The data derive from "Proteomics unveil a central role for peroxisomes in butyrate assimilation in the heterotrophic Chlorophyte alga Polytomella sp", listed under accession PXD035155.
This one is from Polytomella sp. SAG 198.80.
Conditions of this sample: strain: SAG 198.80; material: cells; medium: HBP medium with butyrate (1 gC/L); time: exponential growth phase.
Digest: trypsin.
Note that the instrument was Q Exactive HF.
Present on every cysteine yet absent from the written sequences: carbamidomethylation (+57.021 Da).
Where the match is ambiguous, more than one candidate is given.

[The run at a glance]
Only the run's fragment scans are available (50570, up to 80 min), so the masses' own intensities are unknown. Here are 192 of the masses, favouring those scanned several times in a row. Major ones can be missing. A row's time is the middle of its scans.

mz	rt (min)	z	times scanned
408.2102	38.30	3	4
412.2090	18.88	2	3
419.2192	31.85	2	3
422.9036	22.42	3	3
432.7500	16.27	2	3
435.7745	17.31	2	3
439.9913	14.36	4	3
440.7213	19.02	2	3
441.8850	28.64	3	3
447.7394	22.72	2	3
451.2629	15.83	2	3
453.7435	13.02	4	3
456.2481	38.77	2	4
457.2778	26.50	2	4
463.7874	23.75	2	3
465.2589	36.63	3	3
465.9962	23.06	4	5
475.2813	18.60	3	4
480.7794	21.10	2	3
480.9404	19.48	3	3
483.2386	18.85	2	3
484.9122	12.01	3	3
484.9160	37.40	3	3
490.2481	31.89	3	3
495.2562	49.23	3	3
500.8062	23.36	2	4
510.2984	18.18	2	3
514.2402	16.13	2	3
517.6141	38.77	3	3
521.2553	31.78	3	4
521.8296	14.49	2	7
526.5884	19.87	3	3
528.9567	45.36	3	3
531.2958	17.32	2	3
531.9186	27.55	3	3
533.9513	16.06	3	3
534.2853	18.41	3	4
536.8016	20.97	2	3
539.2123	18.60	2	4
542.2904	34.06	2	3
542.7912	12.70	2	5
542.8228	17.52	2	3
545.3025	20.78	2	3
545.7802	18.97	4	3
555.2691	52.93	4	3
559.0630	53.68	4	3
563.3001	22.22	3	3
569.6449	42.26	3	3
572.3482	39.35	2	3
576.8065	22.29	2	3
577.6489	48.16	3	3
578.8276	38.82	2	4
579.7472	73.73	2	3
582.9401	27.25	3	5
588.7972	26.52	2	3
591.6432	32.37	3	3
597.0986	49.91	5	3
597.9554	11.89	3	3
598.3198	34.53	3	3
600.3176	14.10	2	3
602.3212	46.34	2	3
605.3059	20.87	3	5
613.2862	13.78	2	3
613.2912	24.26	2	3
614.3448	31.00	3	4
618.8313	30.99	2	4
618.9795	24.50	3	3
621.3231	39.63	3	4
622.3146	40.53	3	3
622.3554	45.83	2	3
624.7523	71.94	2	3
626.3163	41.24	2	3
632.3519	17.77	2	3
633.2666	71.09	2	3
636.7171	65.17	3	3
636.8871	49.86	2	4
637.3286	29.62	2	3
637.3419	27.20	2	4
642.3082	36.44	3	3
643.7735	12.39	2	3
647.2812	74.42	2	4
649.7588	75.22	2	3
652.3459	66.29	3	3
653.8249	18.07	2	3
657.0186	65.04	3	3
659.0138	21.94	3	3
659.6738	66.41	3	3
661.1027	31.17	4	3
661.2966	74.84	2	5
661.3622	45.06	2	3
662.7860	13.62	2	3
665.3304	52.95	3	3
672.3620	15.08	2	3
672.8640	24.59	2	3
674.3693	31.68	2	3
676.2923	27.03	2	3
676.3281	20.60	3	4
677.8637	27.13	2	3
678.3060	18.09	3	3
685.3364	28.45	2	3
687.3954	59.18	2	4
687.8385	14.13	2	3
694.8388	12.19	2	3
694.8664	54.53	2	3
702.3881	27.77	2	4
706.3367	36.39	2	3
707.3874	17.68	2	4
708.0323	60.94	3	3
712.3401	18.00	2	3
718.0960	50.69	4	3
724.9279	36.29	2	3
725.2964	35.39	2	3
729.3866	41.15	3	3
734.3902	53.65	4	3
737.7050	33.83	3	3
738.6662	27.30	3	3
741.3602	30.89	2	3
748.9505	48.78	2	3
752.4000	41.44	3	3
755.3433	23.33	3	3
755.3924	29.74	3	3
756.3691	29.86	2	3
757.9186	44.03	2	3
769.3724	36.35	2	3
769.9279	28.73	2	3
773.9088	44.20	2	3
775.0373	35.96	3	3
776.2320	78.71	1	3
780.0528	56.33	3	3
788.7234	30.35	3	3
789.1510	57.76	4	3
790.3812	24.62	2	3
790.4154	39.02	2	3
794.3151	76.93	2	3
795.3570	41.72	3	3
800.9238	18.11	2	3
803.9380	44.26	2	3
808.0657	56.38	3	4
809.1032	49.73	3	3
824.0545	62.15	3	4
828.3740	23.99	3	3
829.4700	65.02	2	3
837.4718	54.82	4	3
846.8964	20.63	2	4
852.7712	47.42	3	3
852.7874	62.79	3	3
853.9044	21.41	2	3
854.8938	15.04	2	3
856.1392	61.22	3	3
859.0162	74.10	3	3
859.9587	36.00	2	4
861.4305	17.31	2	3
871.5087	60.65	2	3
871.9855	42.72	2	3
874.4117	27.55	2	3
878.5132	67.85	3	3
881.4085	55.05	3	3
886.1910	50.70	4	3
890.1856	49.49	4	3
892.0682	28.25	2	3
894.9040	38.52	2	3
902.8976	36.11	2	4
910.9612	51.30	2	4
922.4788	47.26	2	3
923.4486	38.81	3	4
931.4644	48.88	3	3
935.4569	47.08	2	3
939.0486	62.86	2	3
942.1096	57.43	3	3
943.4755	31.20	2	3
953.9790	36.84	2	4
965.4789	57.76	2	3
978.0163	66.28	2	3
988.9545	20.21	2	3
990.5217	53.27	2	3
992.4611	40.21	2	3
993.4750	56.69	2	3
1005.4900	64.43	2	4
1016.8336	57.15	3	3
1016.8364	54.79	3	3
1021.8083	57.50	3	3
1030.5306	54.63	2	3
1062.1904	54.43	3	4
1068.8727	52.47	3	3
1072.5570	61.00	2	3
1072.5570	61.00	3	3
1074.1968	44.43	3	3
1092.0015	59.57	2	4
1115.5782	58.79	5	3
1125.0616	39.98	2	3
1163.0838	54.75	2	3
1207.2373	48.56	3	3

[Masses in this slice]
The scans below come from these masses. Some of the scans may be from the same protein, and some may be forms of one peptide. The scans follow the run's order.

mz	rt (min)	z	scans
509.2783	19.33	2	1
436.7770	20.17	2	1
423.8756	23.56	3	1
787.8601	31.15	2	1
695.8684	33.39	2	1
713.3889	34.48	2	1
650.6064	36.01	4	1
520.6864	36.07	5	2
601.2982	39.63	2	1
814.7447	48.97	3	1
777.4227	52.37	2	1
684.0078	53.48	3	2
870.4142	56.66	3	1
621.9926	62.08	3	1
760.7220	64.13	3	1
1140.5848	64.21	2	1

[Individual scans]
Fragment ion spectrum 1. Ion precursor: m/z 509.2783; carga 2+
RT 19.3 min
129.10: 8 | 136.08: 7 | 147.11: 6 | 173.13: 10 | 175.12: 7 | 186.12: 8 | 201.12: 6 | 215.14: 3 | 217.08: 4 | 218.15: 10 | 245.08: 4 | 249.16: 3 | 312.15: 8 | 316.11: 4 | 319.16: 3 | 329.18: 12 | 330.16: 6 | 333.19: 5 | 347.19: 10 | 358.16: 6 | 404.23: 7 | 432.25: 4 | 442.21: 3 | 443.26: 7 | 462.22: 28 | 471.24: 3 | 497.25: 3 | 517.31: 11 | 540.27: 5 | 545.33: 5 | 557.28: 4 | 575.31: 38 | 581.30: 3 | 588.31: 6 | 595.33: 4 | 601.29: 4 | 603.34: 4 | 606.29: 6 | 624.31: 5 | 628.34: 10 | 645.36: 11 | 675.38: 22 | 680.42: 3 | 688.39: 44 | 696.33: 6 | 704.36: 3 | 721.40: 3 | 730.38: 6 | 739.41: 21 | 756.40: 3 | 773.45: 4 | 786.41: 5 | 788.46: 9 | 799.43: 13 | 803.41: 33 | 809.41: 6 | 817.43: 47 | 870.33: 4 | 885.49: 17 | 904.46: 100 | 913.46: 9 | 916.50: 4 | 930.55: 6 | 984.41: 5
Ions assigned: [(129.10, "y1-18"), (147.11, "y1"), (173.13, "a2"), (201.12, "b2"), (217.08, "internal SE"), (218.15, "y2"), (245.08, "internal DE"), (312.15, "b3-18"), (316.11, "internal DEA"), (329.18, "y3-18"), (330.16, "b3"), (347.19, "y3"), (358.16, "internal LDE"), (462.22, "y4"), (471.24, "internal ELLD"), (575.31, "y5"), (688.39, "y6"), (817.43, "y7"), (904.46, "y8")]
Possible identities:
1. LSELLDEAK: confident
Protein: arginine--tRNA ligase (PPAR00522_LOCUS6574, A0A6U0UU46, Polytomella parva)

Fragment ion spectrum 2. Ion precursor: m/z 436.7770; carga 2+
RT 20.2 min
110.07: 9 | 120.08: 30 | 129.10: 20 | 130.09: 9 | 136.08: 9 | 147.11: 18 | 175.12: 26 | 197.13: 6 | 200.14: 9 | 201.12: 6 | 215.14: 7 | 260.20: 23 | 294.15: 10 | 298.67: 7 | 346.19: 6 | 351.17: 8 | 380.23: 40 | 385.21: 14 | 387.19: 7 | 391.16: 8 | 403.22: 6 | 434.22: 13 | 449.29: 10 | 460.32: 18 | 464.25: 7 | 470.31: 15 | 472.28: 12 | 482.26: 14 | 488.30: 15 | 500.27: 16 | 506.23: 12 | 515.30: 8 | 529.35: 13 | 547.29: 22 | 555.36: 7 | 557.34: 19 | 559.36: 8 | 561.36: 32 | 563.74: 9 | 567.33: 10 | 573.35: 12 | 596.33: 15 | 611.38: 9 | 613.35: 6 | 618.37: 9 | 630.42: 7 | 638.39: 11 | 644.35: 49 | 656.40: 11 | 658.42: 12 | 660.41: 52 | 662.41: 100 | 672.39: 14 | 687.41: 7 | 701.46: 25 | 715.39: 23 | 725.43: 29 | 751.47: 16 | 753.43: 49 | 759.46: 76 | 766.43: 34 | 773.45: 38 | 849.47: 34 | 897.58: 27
Ions assigned: [(129.10, "y1-18"), (130.09, "y1-17"), (147.11, "y1"), (260.20, "y2"), (380.23, "y7(2+)"), (387.19, "internal PTTS"), (403.22, "internal TTSL"), (472.28, "a5"), (482.26, "b5-18"), (500.27, "b5"), (561.36, "y5"), (613.35, "b6"), (662.41, "y6"), (759.46, "y7")]
Possible identities:
1. LPTTSLIK: confident
Protein: arginine--tRNA ligase (PPAR00522_LOCUS6574, A0A6U0UU46, Polytomella parva)

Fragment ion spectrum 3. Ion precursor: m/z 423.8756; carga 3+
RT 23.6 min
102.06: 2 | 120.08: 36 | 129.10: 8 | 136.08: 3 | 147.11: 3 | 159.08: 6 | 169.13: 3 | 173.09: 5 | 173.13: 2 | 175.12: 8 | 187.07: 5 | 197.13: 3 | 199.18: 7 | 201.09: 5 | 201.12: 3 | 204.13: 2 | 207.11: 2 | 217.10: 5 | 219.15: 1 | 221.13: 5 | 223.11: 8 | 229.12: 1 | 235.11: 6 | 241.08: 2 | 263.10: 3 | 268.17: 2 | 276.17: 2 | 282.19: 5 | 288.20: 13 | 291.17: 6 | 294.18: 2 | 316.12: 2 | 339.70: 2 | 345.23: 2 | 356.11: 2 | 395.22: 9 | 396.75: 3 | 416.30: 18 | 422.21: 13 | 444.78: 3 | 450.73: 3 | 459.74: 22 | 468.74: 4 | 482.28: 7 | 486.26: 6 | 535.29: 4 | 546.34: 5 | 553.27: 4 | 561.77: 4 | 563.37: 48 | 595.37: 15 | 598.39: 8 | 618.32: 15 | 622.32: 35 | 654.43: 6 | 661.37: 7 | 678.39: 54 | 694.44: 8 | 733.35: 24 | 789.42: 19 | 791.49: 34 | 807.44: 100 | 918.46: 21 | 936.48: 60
Ions assigned: [(102.06, "imm(E)"), (120.08, "imm(F)"), (159.08, "internal DA-28"), (173.09, "internal AE-28"), (175.12, "y1"), (187.07, "internal DA"), (201.09, "internal AE"), (235.11, "a2"), (263.10, "b2"), (276.17, "internal FK"), (282.19, "y4(2+)"), (288.20, "y2"), (316.12, "internal DAE"), (339.70, "y5(2+)"), (395.22, "y6-18(2+)"), (416.30, "y3"), (459.74, "y7-18(2+)"), (468.74, "y7(2+)"), (546.34, "y4-17"), (561.77, "y9(2+)"), (563.37, "y4"), (661.37, "y5-17"), (678.39, "y5"), (789.42, "y6-18"), (807.44, "y6"), (918.46, "y7-18"), (936.48, "y7")]
Possible identities:
1. FDAEEDFKLR: confident
Protein: arginine--tRNA ligase (PPAR00522_LOCUS6574, A0A6U0UU46, Polytomella parva)
Probable second peptide in the scan: SYQPPVIHLGR (3+, m/z 422.90): y3 345.23, y4 482.28, y5 595.37, y6 694.44, y7 791.49

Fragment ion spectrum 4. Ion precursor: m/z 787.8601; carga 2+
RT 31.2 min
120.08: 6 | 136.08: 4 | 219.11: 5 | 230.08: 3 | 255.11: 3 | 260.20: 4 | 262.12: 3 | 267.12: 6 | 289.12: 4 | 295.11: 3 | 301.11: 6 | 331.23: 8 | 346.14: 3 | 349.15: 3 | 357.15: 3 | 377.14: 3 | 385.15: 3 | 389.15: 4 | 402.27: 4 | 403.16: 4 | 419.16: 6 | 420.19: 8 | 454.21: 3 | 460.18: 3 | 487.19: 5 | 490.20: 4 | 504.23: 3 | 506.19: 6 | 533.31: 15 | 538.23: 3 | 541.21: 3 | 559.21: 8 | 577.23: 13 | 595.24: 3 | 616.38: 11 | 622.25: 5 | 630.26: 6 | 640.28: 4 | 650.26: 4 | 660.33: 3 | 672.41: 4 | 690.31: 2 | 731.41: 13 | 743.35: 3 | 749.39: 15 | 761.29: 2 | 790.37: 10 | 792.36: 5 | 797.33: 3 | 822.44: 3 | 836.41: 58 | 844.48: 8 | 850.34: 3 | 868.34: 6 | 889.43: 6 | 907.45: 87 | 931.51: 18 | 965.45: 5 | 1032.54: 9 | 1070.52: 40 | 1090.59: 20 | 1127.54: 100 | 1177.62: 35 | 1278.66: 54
Ions assigned: [(120.08, "imm(F)"), (136.08, "imm(Y)"), (230.08, "internal DGG"), (260.20, "y2"), (262.12, "internal GGF"), (301.11, "b4"), (331.23, "y3"), (377.14, "internal DGGF"), (389.15, "internal DMAA"), (402.27, "y4"), (419.16, "internal TDMA"), (487.19, "b6-18"), (533.31, "y5"), (650.26, "b7-18"), (749.39, "y7"), (836.41, "y8"), (889.43, "y9-18"), (907.45, "y9"), (1070.52, "y10"), (1127.54, "y11")]
Possible identities:
1. ADGGFGYASTDMAALK: confident
Protein: arginine--tRNA ligase (PPAR00522_LOCUS6574, A0A6U0UU46, Polytomella parva)

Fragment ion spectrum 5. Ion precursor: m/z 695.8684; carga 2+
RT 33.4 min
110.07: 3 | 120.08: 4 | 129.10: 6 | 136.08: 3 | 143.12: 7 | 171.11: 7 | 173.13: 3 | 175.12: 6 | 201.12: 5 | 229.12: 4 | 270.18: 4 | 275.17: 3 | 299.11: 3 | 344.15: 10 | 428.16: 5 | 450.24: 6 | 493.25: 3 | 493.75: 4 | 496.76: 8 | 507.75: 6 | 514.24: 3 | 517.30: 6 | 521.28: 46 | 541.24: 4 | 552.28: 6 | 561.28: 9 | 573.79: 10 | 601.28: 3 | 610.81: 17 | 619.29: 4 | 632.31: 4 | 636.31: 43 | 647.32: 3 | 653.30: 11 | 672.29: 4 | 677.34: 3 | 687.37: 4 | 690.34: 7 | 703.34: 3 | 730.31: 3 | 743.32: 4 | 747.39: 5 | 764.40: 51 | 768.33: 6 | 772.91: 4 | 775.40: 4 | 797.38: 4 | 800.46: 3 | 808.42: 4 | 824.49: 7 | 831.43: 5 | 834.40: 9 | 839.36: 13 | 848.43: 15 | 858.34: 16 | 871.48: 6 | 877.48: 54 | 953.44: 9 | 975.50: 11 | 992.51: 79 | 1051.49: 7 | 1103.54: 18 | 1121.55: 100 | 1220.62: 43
Ions assigned: [(120.08, "imm(F)"), (143.12, "a2"), (171.11, "b2"), (175.12, "y1"), (201.12, "internal VE-28"), (229.12, "internal VE"), (270.18, "b3"), (344.15, "internal VED"), (450.24, "y4"), (496.76, "y9(2+)"), (514.24, "b5"), (521.28, "y5"), (552.28, "y10-18(2+)"), (561.28, "y10(2+)"), (610.81, "y11(2+)"), (636.31, "y6"), (764.40, "y7"), (877.48, "y8"), (975.50, "y9-17"), (992.51, "y9"), (1103.54, "y10-18"), (1121.55, "y10"), (1220.62, "y11")]
Possible identities:
1. GIVEDLKDAGFAR: confident
Protein: arginine--tRNA ligase (PPAR00522_LOCUS6574, A0A6U0UU46, Polytomella parva)

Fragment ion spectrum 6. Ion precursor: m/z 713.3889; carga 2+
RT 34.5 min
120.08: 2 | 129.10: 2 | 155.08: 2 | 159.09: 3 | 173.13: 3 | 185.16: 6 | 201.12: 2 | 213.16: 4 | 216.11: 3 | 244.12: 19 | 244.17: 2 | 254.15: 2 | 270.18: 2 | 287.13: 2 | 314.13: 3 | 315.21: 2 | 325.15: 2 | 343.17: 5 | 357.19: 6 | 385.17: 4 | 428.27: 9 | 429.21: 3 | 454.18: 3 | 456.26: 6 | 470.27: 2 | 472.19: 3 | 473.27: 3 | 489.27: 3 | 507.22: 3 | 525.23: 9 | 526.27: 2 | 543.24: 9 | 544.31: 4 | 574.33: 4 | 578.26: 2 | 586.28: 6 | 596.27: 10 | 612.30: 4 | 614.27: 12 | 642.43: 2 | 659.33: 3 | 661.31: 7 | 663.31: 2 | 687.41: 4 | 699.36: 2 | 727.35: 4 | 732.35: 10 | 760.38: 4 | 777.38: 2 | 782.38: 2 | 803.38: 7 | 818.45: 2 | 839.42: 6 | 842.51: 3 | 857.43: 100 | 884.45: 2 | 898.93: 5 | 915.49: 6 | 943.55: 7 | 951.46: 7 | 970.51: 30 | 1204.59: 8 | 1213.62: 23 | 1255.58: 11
Ions assigned: [(129.10, "y1-18"), (159.09, "imm(W)"), (185.16, "a2"), (213.16, "b2"), (244.17, "y2"), (270.18, "b3"), (314.13, "internal PTD"), (315.21, "y3"), (343.17, "internal VGW"), (357.19, "internal GWL"), (385.17, "internal PTDA"), (428.27, "a4"), (456.26, "b4"), (473.27, "y5"), (543.24, "internal PTDASA"), (544.31, "y6"), (659.33, "y7"), (760.38, "y8"), (839.42, "y9-18"), (857.43, "y9"), (970.51, "y10"), (1213.62, "y12")]
Possible identities:
1. LVGWLPTDASAAPK: confident
Protein: arginine--tRNA ligase (PPAR00522_LOCUS6574, A0A6U0UU46, Polytomella parva)

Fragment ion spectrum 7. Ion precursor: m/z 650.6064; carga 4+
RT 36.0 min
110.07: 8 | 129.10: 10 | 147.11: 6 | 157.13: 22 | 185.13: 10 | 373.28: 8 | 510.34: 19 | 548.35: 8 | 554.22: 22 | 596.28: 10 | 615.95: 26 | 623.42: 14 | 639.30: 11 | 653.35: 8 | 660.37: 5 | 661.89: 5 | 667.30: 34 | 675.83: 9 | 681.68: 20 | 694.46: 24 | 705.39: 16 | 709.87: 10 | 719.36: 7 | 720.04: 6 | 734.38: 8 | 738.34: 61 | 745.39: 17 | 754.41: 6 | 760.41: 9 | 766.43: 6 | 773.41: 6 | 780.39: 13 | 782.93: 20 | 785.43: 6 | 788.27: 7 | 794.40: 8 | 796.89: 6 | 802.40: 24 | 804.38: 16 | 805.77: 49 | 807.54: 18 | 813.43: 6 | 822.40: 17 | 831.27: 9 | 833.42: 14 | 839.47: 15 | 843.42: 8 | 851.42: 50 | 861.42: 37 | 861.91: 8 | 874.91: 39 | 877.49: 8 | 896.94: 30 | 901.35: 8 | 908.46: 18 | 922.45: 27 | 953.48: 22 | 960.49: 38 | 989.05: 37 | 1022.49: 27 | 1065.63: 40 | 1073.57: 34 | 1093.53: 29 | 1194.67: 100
Ions assigned: [(110.07, "imm(H)"), (129.10, "y1-18"), (147.11, "y1"), (157.13, "a2"), (185.13, "b2"), (373.28, "y3"), (510.34, "y4"), (623.42, "y5"), (661.89, "y11(2+)"), (694.46, "y6"), (705.39, "y19(3+)"), (738.34, "b7"), (782.93, "y14(2+)"), (805.77, "y22(3+)"), (807.54, "y7"), (833.42, "b8-18"), (839.47, "y15(2+)"), (851.42, "b8"), (896.94, "b17(2+)"), (922.45, "b9"), (953.48, "b18(2+)"), (989.05, "y18(2+)"), (1065.63, "y9"), (1194.67, "y10")]
Possible identities:
1. ALAETHDIALGNAKEEELALHLIK: confident
Protein: arginine--tRNA ligase (PPAR00522_LOCUS6574, A0A6U0UU46, Polytomella parva)

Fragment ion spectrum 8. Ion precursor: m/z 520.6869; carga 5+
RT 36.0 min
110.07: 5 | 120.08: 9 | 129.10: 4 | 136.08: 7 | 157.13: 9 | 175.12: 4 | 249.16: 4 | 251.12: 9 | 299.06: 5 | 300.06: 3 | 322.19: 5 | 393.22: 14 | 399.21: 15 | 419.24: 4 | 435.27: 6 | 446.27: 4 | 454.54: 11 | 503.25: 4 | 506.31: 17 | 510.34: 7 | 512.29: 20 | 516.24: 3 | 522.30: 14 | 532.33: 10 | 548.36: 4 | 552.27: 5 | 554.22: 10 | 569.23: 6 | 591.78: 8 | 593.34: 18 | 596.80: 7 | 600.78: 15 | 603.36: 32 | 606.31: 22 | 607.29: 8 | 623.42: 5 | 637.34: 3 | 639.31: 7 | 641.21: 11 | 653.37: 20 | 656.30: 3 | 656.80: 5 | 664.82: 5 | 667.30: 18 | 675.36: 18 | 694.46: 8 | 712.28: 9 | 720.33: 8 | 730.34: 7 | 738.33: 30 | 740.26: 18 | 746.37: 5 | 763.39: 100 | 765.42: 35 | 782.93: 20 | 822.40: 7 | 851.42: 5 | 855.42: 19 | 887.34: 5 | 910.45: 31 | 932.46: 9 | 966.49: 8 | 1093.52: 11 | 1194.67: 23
Same neutral mass as scan 7, in a different charge state and at about the same time. The peaks in common include that scan's b7, b8, y4, y5, y6, y10 and y14(2+).
Ions assigned: [(110.07, "imm(H)"), (129.10, "y1-18"), (157.13, "a2"), (510.34, "y4"), (623.42, "y5"), (653.37, "y11-17(2+)"), (694.46, "y6"), (738.33, "b7"), (782.93, "y14(2+)"), (851.42, "b8"), (1194.67, "y10")]
Possible identities:
1. ALAETHDIALGNAKEEELALHLIK: fairly confident
Protein: arginine--tRNA ligase (PPAR00522_LOCUS6574, A0A6U0UU46, Polytomella parva)

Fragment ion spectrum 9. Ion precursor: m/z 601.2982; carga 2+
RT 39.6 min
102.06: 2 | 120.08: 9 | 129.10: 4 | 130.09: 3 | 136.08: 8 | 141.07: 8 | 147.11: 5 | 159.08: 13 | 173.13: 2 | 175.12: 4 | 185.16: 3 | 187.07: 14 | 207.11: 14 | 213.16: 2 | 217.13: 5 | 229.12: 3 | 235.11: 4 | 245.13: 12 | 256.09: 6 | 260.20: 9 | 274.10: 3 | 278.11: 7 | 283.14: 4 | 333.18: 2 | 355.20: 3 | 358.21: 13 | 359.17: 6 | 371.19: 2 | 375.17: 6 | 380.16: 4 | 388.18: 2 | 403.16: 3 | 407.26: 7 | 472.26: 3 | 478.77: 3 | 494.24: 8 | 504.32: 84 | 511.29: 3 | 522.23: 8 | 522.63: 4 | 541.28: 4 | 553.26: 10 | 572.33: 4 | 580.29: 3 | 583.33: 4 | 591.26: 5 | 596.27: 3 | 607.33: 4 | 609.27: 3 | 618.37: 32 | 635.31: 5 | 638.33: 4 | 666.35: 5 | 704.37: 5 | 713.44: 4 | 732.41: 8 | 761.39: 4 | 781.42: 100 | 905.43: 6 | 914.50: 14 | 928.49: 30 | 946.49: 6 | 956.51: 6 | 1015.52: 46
Ions assigned: [(102.06, "imm(E)"), (120.08, "imm(F)"), (129.10, "y1-18"), (130.09, "y1-17"), (136.08, "imm(Y)"), (147.11, "y1"), (159.08, "a2"), (187.07, "b2"), (207.11, "internal SF-28"), (217.13, "internal PF-28"), (235.11, "internal SF"), (245.13, "internal PF"), (256.09, "b3-18"), (260.20, "y2"), (274.10, "b3"), (278.11, "internal YN"), (358.21, "internal PFL"), (359.17, "internal NPF"), (375.17, "internal YNP"), (403.16, "b4-18"), (407.26, "y3"), (504.32, "y4"), (618.37, "y5"), (781.42, "y6"), (928.49, "y7"), (1015.52, "y8")]
Possible identities:
1. GESFYNPFLK: confident
Protein: arginine--tRNA ligase (PPAR00522_LOCUS6574, A0A6U0UU46, Polytomella parva)

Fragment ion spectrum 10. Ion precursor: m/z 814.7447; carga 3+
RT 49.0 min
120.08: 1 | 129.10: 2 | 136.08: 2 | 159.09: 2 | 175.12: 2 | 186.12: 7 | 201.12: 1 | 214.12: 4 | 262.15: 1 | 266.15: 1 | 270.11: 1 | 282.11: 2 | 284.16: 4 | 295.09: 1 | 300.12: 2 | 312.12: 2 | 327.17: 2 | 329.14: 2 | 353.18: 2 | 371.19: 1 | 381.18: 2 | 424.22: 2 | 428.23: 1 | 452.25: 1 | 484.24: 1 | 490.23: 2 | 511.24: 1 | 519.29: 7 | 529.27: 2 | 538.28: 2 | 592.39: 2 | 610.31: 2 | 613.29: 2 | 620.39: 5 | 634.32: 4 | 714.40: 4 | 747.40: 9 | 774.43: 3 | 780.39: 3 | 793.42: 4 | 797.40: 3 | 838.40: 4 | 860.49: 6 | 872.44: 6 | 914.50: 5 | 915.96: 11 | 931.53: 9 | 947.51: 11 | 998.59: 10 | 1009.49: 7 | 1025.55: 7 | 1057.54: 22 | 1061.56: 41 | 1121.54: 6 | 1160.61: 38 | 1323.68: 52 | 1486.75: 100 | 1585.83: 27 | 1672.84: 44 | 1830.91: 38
Ions assigned: [(136.08, "imm(Y)"), (175.12, "y1"), (186.12, "a2"), (201.12, "internal SL"), (214.12, "b2"), (262.15, "y2"), (266.15, "internal PSV-18"), (282.11, "internal DPS-18"), (284.16, "internal PSV"), (300.12, "internal DPS"), (312.12, "b3-17"), (329.14, "b3"), (371.19, "internal PSVS"), (519.29, "y4"), (634.32, "y5"), (747.40, "y6"), (793.42, "y13(2+)"), (860.49, "y7"), (872.44, "y15(2+)"), (915.96, "y16(2+)"), (947.51, "y8"), (1057.54, "y19(2+)"), (1061.56, "y9"), (1160.61, "y10"), (1323.68, "y11"), (1486.75, "y12"), (1585.83, "y13"), (1672.84, "y14"), (1830.91, "y16")]
Possible identities:
1. NVDPSVSASVYYVNSLLDKESR: confident
Protein: PCI domain-containing protein (PPAR00522_LOCUS22308, A0A7S0YXQ5, Polytomella parva)

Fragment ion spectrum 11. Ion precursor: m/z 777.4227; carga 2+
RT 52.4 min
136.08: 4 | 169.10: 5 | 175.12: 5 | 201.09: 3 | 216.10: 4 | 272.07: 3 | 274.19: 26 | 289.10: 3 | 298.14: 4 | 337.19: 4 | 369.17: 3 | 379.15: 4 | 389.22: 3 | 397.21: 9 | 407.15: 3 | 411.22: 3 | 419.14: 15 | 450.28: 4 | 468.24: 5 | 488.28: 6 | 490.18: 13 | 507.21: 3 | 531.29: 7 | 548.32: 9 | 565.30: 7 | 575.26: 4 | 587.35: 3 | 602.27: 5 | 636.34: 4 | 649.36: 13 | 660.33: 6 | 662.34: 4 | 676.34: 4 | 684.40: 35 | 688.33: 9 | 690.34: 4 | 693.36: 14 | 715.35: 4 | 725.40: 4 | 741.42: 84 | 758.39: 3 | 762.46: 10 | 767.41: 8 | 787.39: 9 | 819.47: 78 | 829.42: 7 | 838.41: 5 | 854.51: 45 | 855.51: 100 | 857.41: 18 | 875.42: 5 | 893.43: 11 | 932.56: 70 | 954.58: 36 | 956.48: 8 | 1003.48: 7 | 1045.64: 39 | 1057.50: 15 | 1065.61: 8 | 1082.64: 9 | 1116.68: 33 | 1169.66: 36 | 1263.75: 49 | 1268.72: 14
Ions assigned: [(136.08, "imm(Y)"), (175.12, "y1"), (272.07, "b2-17"), (289.10, "b2"), (379.15, "internal CFA"), (419.14, "b3-17"), (490.18, "b4-17"), (531.29, "y4-17"), (548.32, "y4"), (602.27, "b5-18"), (649.36, "y5"), (715.35, "b6-18"), (767.41, "parent-18(2+)"), (819.47, "y7"), (932.56, "y8"), (1045.64, "y9"), (1116.68, "y10"), (1263.75, "y11")]
Possible identities:
1. QCFALLGITPLYR via the M+2 peak: confident
Protein: arginine--tRNA ligase (PPAR00522_LOCUS6574, A0A6U0UU46, Polytomella parva)

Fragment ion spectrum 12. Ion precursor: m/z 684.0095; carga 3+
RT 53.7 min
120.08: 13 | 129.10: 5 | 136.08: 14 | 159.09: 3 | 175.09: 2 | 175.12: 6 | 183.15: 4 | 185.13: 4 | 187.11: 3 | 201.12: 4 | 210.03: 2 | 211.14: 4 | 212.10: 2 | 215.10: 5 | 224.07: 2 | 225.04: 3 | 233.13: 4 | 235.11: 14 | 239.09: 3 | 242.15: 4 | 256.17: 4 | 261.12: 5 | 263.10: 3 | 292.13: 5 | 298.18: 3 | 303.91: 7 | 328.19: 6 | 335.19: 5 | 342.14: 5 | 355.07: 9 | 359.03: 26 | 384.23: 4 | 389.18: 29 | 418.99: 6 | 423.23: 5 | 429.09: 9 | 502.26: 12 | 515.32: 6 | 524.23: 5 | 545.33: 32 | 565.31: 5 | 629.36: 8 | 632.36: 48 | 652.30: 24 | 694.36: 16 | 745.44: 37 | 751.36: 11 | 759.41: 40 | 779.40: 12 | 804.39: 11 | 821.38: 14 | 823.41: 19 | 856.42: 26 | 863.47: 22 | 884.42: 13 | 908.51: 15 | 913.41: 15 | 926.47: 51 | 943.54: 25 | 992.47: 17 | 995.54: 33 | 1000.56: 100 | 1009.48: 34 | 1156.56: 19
Ions assigned: [(120.08, "imm(F)"), (129.10, "y1-18"), (136.08, "imm(Y)"), (159.09, "y3-18(2+)"), (235.11, "a2"), (263.10, "b2"), (335.19, "y3"), (342.14, "b3-18"), (389.18, "internal PYQ"), (502.26, "internal PYQI"), (545.33, "y5"), (632.36, "y6"), (745.44, "y7"), (908.51, "y8"), (995.54, "y9")]
Possible identities:
1. DFPYQIYQSYISPLSTK: fairly confident
Protein: PCI domain-containing protein (PPAR00522_LOCUS22308, A0A7S0YXQ5, Polytomella parva)

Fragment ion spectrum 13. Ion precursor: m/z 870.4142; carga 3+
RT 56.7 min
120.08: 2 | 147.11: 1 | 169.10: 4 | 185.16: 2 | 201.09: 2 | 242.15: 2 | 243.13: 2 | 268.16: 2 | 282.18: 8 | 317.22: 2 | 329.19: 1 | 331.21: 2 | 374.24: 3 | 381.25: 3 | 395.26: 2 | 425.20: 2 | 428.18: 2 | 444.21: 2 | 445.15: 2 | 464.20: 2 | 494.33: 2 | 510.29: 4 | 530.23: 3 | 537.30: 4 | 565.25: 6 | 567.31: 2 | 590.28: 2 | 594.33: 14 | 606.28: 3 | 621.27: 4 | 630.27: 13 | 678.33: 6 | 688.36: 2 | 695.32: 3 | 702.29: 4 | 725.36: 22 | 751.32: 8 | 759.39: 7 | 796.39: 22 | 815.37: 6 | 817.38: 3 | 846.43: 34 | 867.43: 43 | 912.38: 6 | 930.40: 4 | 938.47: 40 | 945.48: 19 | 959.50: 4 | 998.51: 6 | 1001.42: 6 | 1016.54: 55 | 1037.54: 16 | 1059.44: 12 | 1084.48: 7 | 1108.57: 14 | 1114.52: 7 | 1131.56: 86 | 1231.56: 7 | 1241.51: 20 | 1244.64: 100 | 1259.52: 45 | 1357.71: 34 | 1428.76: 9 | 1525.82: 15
Ions assigned: [(147.11, "y1"), (201.09, "internal EA"), (242.15, "internal AVA"), (243.13, "internal EI"), (317.22, "y3"), (374.24, "y4"), (444.21, "b4"), (445.15, "internal DEAE"), (530.23, "b9(2+)"), (537.30, "y5"), (594.33, "y6"), (621.27, "b11-18(2+)"), (630.27, "b11(2+)"), (702.29, "b6"), (725.36, "y7"), (751.32, "b13(2+)"), (796.39, "y8"), (815.37, "b7"), (867.43, "y9"), (912.38, "b8-18"), (930.40, "b8"), (938.47, "y10"), (945.48, "y19-18(2+)"), (1037.54, "y11"), (1059.44, "b9"), (1108.57, "y12"), (1241.51, "b11-18"), (1259.52, "b11")]
Possible identities:
1. EDAKEEIDEAEIEAVAAAMGYGAVK: confident
Protein: arginine--tRNA ligase (PPAR00522_LOCUS6574, A0A6U0UU46, Polytomella parva)

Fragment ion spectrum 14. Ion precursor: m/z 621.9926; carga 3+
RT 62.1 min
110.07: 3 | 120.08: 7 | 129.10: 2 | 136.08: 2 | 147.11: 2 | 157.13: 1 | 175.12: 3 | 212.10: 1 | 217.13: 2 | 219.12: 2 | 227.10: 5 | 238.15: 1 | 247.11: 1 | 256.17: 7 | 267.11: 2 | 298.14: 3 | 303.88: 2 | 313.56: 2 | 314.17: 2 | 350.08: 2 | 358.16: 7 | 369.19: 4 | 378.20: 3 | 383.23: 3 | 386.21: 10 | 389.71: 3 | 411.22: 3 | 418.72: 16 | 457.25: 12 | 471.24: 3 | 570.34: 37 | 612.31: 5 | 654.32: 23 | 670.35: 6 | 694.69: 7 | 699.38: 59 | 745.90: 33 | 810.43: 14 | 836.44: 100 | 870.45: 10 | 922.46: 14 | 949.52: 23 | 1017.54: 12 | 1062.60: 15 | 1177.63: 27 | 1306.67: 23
Ions assigned: [(110.07, "imm(H)"), (120.08, "imm(F)"), (175.12, "y1"), (212.10, "internal PN"), (217.13, "a2"), (227.10, "internal PE"), (267.11, "internal HE"), (298.14, "internal PEA"), (314.17, "internal EAL"), (358.16, "internal LED"), (369.19, "y3-17"), (386.21, "y3"), (411.22, "internal PEAL"), (418.72, "y7(2+)"), (457.25, "y4"), (570.34, "y5"), (699.38, "y6"), (745.90, "y13(2+)"), (810.43, "y14(2+)"), (836.44, "y7"), (949.52, "y8"), (1062.60, "y9"), (1177.63, "y10"), (1306.67, "y11")]
Possible identities:
1. FPEALEDLLHELAPNR: confident
Protein: arginine--tRNA ligase (PPAR00522_LOCUS6574, A0A6U0UU46, Polytomella parva)

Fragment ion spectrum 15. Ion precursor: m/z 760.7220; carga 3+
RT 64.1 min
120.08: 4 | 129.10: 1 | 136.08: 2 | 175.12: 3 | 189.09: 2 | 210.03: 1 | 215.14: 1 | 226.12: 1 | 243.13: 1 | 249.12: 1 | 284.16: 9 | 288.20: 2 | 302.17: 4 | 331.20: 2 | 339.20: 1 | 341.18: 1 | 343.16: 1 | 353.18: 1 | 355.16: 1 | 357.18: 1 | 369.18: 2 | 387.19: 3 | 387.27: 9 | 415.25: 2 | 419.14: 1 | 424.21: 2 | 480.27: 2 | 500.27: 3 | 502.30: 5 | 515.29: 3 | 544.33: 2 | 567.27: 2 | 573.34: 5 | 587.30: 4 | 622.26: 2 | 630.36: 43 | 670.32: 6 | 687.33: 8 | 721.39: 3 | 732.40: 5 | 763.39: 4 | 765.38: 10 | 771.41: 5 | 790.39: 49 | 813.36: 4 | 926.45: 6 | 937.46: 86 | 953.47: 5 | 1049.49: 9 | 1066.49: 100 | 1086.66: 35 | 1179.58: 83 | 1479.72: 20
Ions assigned: [(120.08, "imm(F)"), (175.12, "y1"), (189.09, "b2"), (215.14, "internal TI"), (243.13, "internal LE"), (284.16, "b3-18"), (288.20, "y2"), (302.17, "b3"), (343.16, "internal GADV"), (387.19, "y7-17(2+)"), (387.27, "y3"), (415.25, "b4"), (502.30, "y4"), (573.34, "y5"), (587.30, "b6"), (630.36, "y6"), (790.39, "y7"), (937.46, "y8"), (1066.49, "y9"), (1179.58, "y10"), (1479.72, "y13")]
Possible identities:
1. STILGDTISNVLEFCGADVLR: confident
Protein: arginine--tRNA ligase (PPAR00522_LOCUS6574, A0A6U0UU46, Polytomella parva)

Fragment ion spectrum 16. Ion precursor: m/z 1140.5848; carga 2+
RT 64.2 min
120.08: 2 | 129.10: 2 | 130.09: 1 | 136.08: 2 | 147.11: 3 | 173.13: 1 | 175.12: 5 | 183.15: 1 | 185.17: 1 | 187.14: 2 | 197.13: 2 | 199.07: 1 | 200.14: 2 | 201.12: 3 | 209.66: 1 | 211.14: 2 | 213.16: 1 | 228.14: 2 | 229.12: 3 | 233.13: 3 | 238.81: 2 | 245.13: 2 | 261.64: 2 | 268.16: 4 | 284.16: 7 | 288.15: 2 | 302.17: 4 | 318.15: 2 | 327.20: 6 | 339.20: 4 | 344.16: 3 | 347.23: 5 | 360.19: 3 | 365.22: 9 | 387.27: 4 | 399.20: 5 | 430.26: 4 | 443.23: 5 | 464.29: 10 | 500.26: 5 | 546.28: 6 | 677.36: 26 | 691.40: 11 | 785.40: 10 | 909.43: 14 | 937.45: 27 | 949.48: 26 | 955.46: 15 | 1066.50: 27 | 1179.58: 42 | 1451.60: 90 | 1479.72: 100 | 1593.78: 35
Same neutral mass as scan 15, in a different charge state and at about the same time. Recurring here: that scan's b3, y1, y3, y8, y9, y10 and y13.
Ions assigned: [(120.08, "imm(F)"), (175.12, "y1"), (284.16, "b3-18"), (302.17, "b3"), (327.20, "internal NVL"), (387.27, "y3"), (937.45, "y8"), (1066.50, "y9"), (1179.58, "y10"), (1479.72, "y13")]
Possible identities:
1. STILGDTISNVLEFCGADVLR: fairly confident
Protein: arginine--tRNA ligase (PPAR00522_LOCUS6574, A0A6U0UU46, Polytomella parva)

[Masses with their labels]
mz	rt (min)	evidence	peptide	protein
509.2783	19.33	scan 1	LSELLDEAK	arginine--tRNA ligase (A0A6U0UU46)
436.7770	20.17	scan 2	LPTTSLIK	arginine--tRNA ligase (A0A6U0UU46)
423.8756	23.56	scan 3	FDAEEDFKLR	arginine--tRNA ligase (A0A6U0UU46)
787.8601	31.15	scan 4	ADGGFGYASTDMAALK	arginine--tRNA ligase (A0A6U0UU46)
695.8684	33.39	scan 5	GIVEDLKDAGFAR	arginine--tRNA ligase (A0A6U0UU46)
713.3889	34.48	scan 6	LVGWLPTDASAAPK	arginine--tRNA ligase (A0A6U0UU46)
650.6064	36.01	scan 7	ALAETHDIALGNAKEEELALHLIK	arginine--tRNA ligase (A0A6U0UU46)
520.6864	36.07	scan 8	ALAETHDIALGNAKEEELALHLIK	arginine--tRNA ligase (A0A6U0UU46)
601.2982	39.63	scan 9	GESFYNPFLK	arginine--tRNA ligase (A0A6U0UU46)
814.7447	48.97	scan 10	NVDPSVSASVYYVNSLLDKESR	PCI domain-containing protein (A0A7S0YXQ5)
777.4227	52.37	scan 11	QCFALLGITPLYR via the M+2 peak	arginine--tRNA ligase (A0A6U0UU46)
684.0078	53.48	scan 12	DFPYQIYQSYISPLSTK	PCI domain-containing protein (A0A7S0YXQ5)
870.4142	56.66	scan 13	EDAKEEIDEAEIEAVAAAMGYGAVK	arginine--tRNA ligase (A0A6U0UU46)
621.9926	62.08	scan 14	FPEALEDLLHELAPNR	arginine--tRNA ligase (A0A6U0UU46)
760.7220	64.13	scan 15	STILGDTISNVLEFCGADVLR	arginine--tRNA ligase (A0A6U0UU46)
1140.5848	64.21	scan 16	STILGDTISNVLEFCGADVLR	arginine--tRNA ligase (A0A6U0UU46)

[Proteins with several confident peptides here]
- Scans 1, 2, 3, 4, 5, 6, 7, 8, 9, 11, 13, 14, 15 and 16: 12 peptides of arginine--tRNA ligase (PPAR00522_LOCUS6574, A0A6U0UU46, Polytomella parva). These scans cover residues 79-86, 152-172, 217-226, 271-293, 315-330, 362-375, 403-411, 423-447, 497-536 and 579-591 of its 592 residues.
- Scans 10 and 12: 2 peptides of PCI domain-containing protein (PPAR00522_LOCUS22308, A0A7S0YXQ5, Polytomella parva). These scans cover residues 55-71 and 155-176 of its 397 residues.